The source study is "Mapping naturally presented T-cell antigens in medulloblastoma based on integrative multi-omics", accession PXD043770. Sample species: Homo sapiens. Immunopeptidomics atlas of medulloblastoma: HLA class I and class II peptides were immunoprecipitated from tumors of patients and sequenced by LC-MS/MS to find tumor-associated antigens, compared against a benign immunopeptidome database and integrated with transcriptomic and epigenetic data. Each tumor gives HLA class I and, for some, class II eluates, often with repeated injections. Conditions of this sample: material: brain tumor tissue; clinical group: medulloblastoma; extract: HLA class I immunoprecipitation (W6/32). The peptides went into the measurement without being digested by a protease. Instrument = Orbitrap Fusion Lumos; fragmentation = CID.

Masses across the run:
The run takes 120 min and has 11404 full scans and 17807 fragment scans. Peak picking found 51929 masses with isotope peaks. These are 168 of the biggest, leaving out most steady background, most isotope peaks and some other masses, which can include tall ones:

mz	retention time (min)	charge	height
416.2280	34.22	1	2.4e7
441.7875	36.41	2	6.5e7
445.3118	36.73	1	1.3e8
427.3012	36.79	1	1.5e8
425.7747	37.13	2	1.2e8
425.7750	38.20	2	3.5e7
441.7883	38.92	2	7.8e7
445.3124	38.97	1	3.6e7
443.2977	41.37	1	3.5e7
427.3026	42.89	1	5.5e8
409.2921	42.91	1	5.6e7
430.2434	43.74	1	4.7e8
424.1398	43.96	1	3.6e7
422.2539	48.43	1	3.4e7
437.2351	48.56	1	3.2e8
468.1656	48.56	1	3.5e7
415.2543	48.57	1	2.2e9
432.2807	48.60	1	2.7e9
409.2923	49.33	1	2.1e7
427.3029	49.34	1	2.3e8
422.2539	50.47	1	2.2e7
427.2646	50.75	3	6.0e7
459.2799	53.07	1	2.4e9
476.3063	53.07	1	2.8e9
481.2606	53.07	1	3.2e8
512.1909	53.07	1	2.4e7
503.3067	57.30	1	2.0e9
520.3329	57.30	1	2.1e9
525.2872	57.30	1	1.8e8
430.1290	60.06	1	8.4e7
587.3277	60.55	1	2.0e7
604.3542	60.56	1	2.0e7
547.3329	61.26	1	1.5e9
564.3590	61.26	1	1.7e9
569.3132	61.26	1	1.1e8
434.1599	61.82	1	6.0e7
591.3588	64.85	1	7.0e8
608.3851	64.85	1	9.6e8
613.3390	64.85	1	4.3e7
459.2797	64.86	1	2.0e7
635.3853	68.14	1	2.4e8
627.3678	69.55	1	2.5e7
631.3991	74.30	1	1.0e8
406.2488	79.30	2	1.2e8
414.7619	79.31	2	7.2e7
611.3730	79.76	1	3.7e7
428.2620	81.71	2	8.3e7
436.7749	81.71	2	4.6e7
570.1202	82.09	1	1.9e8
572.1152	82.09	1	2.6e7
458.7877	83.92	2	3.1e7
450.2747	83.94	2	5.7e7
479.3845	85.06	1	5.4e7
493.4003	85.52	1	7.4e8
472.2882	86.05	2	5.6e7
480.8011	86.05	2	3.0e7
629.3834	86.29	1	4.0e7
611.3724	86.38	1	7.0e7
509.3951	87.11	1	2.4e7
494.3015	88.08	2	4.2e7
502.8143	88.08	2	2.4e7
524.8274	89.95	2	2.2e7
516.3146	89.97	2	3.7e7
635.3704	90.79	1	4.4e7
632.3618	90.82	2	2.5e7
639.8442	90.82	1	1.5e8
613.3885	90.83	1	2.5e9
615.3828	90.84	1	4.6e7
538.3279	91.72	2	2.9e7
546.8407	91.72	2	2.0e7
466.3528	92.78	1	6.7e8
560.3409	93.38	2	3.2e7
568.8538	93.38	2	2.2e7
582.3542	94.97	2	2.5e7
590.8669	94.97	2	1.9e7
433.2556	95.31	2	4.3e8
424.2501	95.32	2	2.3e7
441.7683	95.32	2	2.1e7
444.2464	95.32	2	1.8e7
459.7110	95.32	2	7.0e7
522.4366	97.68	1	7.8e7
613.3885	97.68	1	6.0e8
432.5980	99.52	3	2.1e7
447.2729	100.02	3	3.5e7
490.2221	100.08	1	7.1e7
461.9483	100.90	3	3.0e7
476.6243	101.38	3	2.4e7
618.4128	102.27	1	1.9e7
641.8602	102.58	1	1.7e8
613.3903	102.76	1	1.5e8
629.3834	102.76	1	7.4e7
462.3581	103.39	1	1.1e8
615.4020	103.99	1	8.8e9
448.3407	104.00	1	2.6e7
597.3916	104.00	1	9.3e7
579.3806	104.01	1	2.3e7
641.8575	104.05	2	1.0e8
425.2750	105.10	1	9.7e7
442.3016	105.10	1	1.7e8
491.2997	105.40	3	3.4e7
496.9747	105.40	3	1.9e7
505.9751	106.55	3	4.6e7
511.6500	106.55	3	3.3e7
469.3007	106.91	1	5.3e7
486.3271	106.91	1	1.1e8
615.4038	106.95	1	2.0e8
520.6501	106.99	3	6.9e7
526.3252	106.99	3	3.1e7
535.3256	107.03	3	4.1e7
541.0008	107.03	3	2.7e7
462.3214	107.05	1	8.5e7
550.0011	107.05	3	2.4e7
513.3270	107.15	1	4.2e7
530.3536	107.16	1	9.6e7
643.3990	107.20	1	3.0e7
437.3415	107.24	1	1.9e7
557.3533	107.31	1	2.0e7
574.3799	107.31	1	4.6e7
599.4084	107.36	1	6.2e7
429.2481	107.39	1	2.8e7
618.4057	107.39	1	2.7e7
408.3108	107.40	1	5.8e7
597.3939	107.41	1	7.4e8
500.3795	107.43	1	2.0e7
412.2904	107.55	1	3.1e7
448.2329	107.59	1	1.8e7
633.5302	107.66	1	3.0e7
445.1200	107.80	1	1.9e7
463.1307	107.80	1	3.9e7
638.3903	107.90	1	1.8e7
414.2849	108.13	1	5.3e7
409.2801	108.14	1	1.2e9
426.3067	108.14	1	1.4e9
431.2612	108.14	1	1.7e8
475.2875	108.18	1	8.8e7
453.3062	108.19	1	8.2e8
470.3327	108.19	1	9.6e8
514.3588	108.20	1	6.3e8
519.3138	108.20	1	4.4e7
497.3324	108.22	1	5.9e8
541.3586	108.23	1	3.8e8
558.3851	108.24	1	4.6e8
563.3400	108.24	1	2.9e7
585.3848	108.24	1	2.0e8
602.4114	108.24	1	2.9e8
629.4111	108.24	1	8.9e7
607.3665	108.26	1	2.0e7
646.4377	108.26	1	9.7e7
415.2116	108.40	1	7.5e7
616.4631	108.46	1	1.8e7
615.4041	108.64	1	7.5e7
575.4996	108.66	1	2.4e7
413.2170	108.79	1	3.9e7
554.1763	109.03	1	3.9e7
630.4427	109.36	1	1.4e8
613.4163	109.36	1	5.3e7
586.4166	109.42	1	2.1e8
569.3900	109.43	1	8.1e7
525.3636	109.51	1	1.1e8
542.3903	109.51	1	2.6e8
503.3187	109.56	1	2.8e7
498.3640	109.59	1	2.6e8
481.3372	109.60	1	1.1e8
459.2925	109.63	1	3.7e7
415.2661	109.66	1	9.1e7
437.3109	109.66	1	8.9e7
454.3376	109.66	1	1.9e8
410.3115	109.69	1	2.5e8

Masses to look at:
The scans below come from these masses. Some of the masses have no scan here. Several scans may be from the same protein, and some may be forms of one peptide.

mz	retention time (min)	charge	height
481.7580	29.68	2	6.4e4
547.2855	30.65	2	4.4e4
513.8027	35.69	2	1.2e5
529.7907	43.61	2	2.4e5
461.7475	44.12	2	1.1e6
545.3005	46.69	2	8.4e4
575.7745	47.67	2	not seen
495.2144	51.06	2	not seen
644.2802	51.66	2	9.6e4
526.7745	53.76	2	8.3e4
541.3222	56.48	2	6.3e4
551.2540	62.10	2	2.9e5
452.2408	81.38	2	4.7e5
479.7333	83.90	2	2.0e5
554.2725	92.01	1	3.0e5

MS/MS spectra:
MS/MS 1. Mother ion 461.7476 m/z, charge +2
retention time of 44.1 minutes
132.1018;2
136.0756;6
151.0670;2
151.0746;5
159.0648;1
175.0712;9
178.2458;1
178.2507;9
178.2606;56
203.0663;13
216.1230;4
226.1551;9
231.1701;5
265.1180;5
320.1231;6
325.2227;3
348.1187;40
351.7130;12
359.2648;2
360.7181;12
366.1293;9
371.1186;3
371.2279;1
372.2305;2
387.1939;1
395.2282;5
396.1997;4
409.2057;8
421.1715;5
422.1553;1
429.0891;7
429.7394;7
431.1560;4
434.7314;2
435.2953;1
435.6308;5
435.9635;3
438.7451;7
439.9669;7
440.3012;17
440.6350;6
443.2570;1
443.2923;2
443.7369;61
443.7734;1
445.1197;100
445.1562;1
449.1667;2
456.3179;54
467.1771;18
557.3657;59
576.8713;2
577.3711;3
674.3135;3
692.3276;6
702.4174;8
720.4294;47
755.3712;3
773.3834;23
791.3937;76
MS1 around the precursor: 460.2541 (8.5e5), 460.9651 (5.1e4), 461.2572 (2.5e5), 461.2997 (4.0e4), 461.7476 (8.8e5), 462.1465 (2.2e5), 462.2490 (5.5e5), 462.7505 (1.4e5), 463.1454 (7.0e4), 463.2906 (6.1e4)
Marked peaks: y1 +I at 132.10 | y2 +V at 231.17 | y3 +K at 359.26 | y4 +P at 456.32 | y5 +T at 557.37 | y6 +Y at 720.43 | y6^2 at 360.72 | b2 +DS at 203.07 | b3 +Y at 366.13 | b4 +T at 467.18 | b6 +PK at 692.33 | b7 +V at 791.39 | b7^2 at 396.20 | y6-H2O at 702.42 | y6-H2O^2 at 351.71 | y7-H2O^2 at 395.23 | b3-H2O at 348.12 | b4-H2O at 449.17 | b6-H2O at 674.31 | b7-H2O at 773.38 | b7-H2O^2 at 387.19 | a2 at 175.07 | int(PK) at 226.16 | int(YT) at 265.12 | int(PKV) at 325.22 | immonium Y at 136.08
Candidate: DSYTPKVI
Certainty: confident, 99%
Protein: Store-operated calcium entry-associated regulatory factor (SARAF, Q96BY9)

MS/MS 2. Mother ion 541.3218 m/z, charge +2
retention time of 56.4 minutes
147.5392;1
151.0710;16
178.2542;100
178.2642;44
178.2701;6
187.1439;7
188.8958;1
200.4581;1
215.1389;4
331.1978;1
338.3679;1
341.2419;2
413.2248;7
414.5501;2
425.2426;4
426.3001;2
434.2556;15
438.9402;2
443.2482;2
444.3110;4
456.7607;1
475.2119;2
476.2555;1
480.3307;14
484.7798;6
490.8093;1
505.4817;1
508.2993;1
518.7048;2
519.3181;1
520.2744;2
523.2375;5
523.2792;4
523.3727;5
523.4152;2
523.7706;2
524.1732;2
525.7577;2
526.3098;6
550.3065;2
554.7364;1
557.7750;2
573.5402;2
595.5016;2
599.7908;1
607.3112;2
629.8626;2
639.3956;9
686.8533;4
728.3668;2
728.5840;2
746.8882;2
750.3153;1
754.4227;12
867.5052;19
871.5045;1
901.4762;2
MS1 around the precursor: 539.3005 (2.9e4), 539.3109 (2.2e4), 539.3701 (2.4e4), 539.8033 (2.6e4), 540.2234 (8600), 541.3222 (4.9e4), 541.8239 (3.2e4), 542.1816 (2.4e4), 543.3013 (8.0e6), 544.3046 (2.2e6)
Marked peaks: y3 +THR at 413.22 | y4 +I at 526.31 | y5 +I at 639.40 | y6 +D at 754.42 | y7 +I at 867.51 | y7^2 at 434.26 | b2 +TI at 215.14 | b4 +ID at 443.25 | y4-H2O at 508.30 | b4-H2O at 425.24 | a2 at 187.14
Candidate: TIIDIITHR
Certainty: confident, 99%
Protein: Annexin A6 (ANXA6, P08133)

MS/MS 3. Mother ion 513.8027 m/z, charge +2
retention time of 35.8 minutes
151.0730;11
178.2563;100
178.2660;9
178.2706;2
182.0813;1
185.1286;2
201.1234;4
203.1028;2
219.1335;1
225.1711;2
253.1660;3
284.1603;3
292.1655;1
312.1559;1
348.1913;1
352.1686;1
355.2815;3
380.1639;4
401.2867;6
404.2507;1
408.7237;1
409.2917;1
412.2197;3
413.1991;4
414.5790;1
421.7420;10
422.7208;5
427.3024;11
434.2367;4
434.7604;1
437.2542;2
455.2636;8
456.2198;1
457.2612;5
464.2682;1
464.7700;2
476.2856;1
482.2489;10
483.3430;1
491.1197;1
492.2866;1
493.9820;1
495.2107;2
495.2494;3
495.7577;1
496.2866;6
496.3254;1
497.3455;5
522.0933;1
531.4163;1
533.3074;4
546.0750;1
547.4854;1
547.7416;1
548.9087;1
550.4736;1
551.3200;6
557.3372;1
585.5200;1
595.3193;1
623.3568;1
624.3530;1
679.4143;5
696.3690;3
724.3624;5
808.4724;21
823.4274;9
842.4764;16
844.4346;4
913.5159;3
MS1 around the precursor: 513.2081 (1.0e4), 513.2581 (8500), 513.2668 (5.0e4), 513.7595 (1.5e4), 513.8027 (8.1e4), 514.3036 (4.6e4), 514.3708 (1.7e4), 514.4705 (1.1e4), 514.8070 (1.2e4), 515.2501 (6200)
Marked peaks: y2 +TV at 219.13 | y4 +GK at 404.25 | y5 +F at 551.32 | y6 +K at 679.41 | y7 +Y at 842.48 | y7^2 at 421.74 | y8 +A at 913.52 | y8^2 at 457.26 | b2 +IA at 185.13 | b3 +Y at 348.19 | b4 +K at 476.29 | b5 +F at 623.36 | b7 +GK at 808.47 | b8^2 +T at 455.26 | y2-H2O at 201.12 | y5-H2O at 533.31 | int(FGKT) at 434.24
Candidate: IAYKFGKTV
Certainty: confident, 99%
Protein: Store-operated calcium entry-associated regulatory factor (SARAF, Q96BY9)

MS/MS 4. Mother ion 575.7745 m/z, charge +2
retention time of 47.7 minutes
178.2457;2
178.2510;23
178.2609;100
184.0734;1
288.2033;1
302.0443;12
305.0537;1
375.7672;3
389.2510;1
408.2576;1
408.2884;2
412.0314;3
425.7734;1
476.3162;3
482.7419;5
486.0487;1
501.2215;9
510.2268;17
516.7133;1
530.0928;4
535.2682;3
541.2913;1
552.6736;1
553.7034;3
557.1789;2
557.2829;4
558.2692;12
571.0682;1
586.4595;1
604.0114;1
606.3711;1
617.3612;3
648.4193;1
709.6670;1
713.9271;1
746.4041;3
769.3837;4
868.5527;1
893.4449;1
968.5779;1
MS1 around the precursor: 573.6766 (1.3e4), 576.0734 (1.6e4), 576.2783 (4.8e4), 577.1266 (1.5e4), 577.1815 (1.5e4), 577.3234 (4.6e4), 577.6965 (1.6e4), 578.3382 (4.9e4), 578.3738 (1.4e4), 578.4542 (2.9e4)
Marked peaks: y2 +RL at 288.20 | y3 +T at 389.25 | y5 +DL at 617.36 | y6 +E at 746.40 | y7 +M(ox) at 893.44 | y8^2 +A at 482.74 | b9^2 at 510.23 | b9-H2O^2 at 501.22
Candidate: DAAM(ox)EDLTRL
Certainty: confident, 99%
Protein: Eukaryotic translation initiation factor 3 subunit E (EIF3E, P60228)

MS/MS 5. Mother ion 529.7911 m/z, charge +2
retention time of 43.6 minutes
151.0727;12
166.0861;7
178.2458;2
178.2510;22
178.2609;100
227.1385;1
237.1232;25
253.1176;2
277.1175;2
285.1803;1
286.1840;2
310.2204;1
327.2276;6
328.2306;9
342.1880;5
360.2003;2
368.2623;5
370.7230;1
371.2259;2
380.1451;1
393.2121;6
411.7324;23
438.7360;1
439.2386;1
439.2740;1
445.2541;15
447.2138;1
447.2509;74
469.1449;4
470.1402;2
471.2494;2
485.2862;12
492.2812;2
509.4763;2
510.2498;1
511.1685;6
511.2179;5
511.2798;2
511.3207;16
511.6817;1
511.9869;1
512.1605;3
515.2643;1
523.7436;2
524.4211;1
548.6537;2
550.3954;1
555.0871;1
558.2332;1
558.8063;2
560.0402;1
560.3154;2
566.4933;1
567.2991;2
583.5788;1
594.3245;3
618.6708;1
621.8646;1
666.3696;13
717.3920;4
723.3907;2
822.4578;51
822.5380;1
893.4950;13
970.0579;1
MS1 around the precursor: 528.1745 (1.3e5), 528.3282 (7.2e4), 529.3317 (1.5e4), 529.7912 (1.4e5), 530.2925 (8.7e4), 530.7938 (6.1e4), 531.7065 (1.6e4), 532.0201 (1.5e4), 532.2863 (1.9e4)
Marked peaks: y1 +F at 166.09 | y2 +A at 237.12 | y4 +GV at 393.21 | y5 +V at 492.28 | y7 +PQ at 717.39 | b3 +RAN at 342.19 | b4 +P at 439.24 | b5 +Q at 567.30 | b6 +V at 666.37 | b7 +G at 723.39 | b8 +V at 822.46 | b8^2 at 411.73 | b9 +A at 893.50 | b9^2 at 447.25 | b9-NH3^2 at 438.74
Candidate: RANPQVGVAF
Certainty: confident, 99%
Protein: X-ray repair cross-complementing protein 5 (XRCC5, P13010)

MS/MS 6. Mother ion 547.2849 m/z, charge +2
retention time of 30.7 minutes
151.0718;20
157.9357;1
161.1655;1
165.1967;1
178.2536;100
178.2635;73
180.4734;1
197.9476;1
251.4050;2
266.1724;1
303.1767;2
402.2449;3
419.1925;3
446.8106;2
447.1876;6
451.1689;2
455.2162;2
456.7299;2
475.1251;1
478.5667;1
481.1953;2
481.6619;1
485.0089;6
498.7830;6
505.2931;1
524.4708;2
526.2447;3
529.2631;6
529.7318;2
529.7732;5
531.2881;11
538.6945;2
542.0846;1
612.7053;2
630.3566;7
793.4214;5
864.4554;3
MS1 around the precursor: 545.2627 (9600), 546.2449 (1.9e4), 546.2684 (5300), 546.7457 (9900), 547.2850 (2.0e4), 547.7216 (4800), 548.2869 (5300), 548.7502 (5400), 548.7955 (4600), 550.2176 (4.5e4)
Marked peaks: y2 +QR at 303.18 | y3 +V at 402.24 | y4 +E at 531.29 | y5 +V at 630.36 | y6 +Y at 793.42 | y7 +A at 864.46 | b4-NH3 at 447.19
Candidate: QTAYVEVQR
Certainty: fairly confident, 90%
Protein: Zinc finger protein 106 (ZNF106, Q9H2Y7)

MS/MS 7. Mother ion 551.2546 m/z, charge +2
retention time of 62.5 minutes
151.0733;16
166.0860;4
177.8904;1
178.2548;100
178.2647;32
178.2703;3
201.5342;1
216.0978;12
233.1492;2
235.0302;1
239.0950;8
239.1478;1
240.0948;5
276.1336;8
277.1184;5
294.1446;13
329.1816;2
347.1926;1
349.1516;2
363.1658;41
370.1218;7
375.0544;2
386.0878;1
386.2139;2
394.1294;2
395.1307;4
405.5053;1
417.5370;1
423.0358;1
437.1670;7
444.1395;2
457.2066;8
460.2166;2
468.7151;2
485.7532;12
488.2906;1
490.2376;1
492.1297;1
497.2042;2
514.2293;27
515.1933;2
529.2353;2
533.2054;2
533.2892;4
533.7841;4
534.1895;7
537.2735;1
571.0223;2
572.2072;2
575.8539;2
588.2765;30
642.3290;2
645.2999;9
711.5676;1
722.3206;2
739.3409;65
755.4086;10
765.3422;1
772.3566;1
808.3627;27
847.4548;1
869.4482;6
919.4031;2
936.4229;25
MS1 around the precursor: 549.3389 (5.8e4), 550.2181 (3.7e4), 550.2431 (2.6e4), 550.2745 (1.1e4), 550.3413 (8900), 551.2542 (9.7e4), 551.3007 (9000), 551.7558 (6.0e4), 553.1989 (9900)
Marked peaks: y1 +F at 166.09 | y2 +Q at 294.14 | y3 +Y at 457.21 | y4 +G at 514.23 | y6 +PQ at 739.34 | b2 +SQ at 216.10 | b3 +F at 363.17 | b4 +P at 460.22 | b5 +Q at 588.28 | b6 +G at 645.30 | b7 +Y at 808.36 | b8 +Q at 936.42 | y2-H2O at 276.13 | y2-NH3 at 277.12 | y4-NH3 at 497.20 | y6-NH3 at 722.32 | int(QGY) at 349.15
Candidate: SQFPQGYQF
Certainty: confident, 99%
Protein: Protein NDRG4 (NDRG4, Q9ULP0)

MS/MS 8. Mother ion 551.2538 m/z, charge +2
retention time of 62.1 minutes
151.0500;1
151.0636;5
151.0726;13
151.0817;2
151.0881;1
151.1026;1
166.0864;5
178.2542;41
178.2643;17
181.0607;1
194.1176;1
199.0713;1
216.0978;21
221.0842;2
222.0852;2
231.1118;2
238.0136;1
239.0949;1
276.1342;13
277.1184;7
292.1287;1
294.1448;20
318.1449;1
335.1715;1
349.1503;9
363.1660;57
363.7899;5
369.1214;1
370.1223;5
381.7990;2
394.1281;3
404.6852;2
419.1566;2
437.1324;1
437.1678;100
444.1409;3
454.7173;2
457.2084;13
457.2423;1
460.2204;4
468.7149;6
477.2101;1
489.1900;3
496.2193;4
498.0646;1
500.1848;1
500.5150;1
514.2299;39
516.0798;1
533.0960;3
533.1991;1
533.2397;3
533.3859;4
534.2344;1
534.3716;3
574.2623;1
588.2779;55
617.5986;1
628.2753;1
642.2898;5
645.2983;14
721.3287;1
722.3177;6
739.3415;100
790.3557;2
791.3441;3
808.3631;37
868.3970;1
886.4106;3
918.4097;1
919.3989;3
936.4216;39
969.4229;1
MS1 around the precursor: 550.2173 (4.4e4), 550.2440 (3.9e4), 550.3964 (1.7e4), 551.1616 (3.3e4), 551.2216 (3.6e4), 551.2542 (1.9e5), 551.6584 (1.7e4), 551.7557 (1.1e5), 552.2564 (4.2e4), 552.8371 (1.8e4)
The same precursor as scan 7 and at about the same time. Shared peaks include scan 7's b6, b7, b8, y1, y2, y3, y4 and y6.
Marked peaks: y1 +F at 166.09 | y2 +Q at 294.14 | y3 +Y at 457.21 | y4 +G at 514.23 | y5 +Q at 642.29 | y6 +P at 739.34 | y7 +F at 886.41 | b2 +SQ at 216.10 | b3 +F at 363.17 | b4 +P at 460.22 | b5 +Q at 588.28 | b6 +G at 645.30 | b7 +Y at 808.36 | b8 +Q at 936.42 | y2-H2O at 276.13 | y2-NH3 at 277.12 | y4-H2O at 496.22 | y6-NH3 at 722.32 | b2-NH3 at 199.07 | b6-NH3 at 628.28 | b7-H2O at 790.36 | b7-NH3 at 791.34 | b8-H2O at 918.41 | b8-NH3 at 919.40 | a3 at 335.17 | int(YQ) at 292.13 | int(QGY) at 349.15 | int(QGYQ) at 477.21 | int(PQGYQ) at 574.26
Candidate: SQFPQGYQF
Certainty: confident, 99%
Protein: Protein NDRG4 (NDRG4, Q9ULP0)

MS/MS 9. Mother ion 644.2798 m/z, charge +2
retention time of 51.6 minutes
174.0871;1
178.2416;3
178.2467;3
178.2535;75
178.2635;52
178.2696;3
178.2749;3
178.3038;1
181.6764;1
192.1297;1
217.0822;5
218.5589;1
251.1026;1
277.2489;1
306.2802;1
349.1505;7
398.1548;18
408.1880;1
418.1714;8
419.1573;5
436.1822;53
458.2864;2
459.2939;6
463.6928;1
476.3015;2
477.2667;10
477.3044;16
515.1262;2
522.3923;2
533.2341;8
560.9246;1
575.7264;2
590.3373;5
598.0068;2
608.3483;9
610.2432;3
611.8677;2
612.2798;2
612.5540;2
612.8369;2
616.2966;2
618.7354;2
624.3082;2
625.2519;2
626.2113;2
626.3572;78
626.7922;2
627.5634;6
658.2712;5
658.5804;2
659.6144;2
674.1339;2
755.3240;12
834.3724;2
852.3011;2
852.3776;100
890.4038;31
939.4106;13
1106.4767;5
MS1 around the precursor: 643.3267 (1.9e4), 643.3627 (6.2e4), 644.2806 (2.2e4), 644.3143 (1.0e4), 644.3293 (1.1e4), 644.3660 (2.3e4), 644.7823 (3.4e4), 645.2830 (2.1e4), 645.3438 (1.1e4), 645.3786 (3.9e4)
Marked peaks: y3 +SEY at 398.15 | y5 +PY at 658.27 | y6 +P at 755.32 | y7 +P at 852.38 | y8 +S at 939.41 | b3 +GQY at 349.15 | b4 +S at 436.18 | b5 +P at 533.23 | b8 +PPY at 890.40 | b10 +SE at 1106.48 | y7-H2O at 834.37 | b4-H2O at 418.17 | b4-NH3 at 419.16 | b6-H2O at 612.28 | a4 at 408.19 | int(SE) at 217.08 | int(YS) at 251.10
Candidate: GQYSPPPYSEY
Certainty: confident, 99%
Protein: Store-operated calcium entry-associated regulatory factor (SARAF, Q96BY9)

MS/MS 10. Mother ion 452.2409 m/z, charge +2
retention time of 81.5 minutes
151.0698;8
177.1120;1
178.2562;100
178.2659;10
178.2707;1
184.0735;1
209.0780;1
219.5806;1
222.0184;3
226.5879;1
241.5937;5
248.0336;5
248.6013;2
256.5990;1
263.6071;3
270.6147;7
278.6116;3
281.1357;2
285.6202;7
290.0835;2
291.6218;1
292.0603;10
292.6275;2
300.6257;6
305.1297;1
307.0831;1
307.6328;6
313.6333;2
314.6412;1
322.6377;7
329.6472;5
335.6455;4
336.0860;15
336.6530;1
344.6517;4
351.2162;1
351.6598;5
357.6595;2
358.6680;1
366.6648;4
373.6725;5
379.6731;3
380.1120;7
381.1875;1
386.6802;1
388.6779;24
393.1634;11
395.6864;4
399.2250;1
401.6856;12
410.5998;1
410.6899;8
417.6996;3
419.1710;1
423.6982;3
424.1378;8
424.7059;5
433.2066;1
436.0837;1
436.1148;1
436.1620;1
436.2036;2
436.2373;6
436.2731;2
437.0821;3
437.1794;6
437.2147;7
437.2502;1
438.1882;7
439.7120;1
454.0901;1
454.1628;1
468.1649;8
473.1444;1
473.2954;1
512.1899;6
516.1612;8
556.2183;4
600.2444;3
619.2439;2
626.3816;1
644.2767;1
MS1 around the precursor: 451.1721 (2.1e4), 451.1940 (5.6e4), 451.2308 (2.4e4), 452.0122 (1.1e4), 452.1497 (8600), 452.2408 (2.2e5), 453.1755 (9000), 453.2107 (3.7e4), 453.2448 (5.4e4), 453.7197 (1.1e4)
Marked peaks: no ion series assigned
Candidate: no peptide assigned

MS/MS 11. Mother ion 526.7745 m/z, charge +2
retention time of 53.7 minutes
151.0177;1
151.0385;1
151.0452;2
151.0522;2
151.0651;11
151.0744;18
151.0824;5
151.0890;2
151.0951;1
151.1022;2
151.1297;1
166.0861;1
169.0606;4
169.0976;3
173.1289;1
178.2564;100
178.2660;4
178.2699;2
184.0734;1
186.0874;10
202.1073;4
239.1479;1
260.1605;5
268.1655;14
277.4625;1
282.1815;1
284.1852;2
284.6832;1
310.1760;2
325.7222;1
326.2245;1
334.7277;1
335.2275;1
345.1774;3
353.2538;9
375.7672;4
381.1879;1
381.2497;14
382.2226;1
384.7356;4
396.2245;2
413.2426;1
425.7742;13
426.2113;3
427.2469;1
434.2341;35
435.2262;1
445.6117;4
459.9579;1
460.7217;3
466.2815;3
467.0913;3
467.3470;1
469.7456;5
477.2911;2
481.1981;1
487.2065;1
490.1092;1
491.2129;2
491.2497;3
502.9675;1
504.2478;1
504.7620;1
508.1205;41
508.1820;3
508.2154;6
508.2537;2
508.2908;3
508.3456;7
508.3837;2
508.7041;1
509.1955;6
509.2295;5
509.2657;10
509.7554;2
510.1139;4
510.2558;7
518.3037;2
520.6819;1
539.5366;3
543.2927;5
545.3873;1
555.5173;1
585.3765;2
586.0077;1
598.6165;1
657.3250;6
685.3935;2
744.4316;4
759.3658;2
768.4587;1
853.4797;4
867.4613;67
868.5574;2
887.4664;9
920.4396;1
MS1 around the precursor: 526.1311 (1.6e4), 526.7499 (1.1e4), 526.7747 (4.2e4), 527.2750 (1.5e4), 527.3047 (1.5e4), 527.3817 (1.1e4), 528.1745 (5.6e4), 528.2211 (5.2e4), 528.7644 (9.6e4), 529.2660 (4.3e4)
Marked peaks: y1 +F at 166.09 | y4 +SEK at 510.26 | y5 +F at 657.33 | y7 +PL at 867.46 | y7^2 at 434.23 | b2 +GQ at 186.09 | b4 +PL at 396.22 | b5 +F at 543.29 | b7 +SE at 759.37 | b8 +K at 887.47 | b2-NH3 at 169.06 | b8-H2O^2 at 435.23 | int(SEK) at 345.18
Candidate: GQPLFSEKF
Certainty: confident, 99%
Protein: Heterogeneous nuclear ribonucleoprotein U-like protein 2 (HNRNPUL2, Q1KMD3)

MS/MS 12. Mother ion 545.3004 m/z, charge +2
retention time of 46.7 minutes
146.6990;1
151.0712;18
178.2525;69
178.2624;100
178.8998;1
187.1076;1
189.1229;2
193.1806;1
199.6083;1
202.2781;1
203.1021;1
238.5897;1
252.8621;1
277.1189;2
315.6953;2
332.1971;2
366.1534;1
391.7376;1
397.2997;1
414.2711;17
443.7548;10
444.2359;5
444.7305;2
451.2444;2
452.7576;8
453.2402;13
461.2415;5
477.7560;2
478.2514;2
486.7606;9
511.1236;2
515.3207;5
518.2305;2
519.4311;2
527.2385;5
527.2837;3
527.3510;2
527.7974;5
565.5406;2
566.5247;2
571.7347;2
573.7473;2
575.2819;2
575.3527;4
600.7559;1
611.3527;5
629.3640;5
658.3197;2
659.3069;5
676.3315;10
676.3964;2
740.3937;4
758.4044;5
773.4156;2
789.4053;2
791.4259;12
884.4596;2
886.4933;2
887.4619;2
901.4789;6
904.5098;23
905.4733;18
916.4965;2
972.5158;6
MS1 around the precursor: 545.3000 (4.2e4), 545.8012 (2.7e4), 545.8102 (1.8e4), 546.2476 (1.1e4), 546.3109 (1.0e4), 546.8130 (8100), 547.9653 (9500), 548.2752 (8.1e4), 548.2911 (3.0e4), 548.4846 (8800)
Marked peaks: y2 +AV at 189.12 | y4 +PK at 414.27 | y5 +T at 515.32 | y6 +N at 629.36 | y7 +E at 758.40 | y8 +F at 905.47 | y8^2 at 453.24 | b3 +ALF at 332.20 | b4 +E at 461.24 | b5 +N at 575.28 | b6 +T at 676.33 | b8 +PK at 901.48 | b8^2 at 451.24 | b9 +A at 972.52 | b9^2 at 486.76 | y6-H2O at 611.35 | y7-H2O at 740.39 | y8-H2O at 887.46 | y8-H2O^2 at 444.24 | y8-NH3^2 at 444.73 | b6-H2O at 658.32 | b6-NH3 at 659.31 | b8-NH3 at 884.46 | b9-H2O^2 at 477.76 | b9-NH3^2 at 478.25
Candidate: ALFENTPKAV
Certainty: confident, 99%
Protein: Phosphorylase b kinase gamma catalytic chain, skeletal muscle/heart isoform (PHKG1, Q16816)

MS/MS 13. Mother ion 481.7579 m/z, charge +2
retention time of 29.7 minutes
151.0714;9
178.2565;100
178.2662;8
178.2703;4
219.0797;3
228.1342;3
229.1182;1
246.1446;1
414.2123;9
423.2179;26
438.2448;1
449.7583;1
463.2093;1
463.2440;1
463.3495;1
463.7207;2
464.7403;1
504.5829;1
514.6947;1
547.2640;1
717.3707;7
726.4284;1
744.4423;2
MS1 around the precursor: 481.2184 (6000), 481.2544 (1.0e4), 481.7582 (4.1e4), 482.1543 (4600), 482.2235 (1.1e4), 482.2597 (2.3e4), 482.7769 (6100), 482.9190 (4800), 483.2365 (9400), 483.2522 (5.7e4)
Marked peaks: y2 +QV at 246.14 | y7 at 744.44 | b2 +M(ox)A at 219.08 | b5 +TRA at 547.26 | b7 +GL at 717.37 | b8^2 +Q at 423.22 | y2-H2O at 228.13 | y2-NH3 at 229.12 | y7-H2O at 726.43 | b8-H2O^2 at 414.21 | prec-CH4SO^2 at 449.76
Candidate: M(ox)ATRAGLQV
Certainty: confident, 99%
Protein: Rho-related GTP-binding protein RhoC (RHOC, P08134)

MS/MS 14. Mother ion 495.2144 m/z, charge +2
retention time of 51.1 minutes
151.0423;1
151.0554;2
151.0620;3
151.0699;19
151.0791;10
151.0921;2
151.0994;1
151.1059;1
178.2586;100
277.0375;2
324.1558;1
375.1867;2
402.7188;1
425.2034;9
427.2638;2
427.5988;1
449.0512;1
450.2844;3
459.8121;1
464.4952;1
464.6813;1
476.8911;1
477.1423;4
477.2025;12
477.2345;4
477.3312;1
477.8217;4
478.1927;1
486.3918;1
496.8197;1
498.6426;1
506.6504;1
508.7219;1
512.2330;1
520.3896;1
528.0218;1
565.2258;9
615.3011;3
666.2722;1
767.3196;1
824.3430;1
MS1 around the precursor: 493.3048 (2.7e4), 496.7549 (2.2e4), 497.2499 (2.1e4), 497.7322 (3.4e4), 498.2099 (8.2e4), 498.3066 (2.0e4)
Marked peaks: y3 +TGF at 324.16 | y4 +T at 425.20 | y5 +S at 512.23 | b4 at 478.19 | b5 +S at 565.23 | b6 +T at 666.27 | b7 +T at 767.32 | b8 +G at 824.34
Candidate: SQFDSTTGF
Certainty: fairly confident, 90%
Protein: BET1 homolog (BET1, O15155)

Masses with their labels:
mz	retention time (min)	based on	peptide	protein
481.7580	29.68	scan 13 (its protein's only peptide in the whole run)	M(ox)ATRAGLQV	RHOC (rests on one peptide)
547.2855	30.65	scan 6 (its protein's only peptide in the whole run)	QTAYVEVQR	ZNF106 (rests on one peptide)
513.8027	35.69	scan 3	IAYKFGKTV	SARAF
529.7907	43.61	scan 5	RANPQVGVAF	XRCC5
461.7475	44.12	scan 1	DSYTPKVI	SARAF
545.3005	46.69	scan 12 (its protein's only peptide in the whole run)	ALFENTPKAV	PHKG1 (rests on one peptide)
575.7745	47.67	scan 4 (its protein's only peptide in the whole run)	DAAM(ox)EDLTRL	EIF3E (rests on one peptide)
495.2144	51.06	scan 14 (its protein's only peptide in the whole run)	SQFDSTTGF	BET1 (rests on one peptide)
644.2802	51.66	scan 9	GQYSPPPYSEY	SARAF
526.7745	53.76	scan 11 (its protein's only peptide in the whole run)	GQPLFSEKF	HNRNPUL2 (rests on one peptide)
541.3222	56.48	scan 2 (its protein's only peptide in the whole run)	TIIDIITHR	ANXA6 (rests on one peptide)
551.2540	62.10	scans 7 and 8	SQFPQGYQF	NDRG4
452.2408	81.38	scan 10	no label	-
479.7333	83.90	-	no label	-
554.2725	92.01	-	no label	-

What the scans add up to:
- Scans 1, 3 and 9: 3 peptides of Store-operated calcium entry-associated regulatory factor (SARAF, Q96BY9). These scans cover residues 74-81, 103-111 and 197-207 of its 339 residues.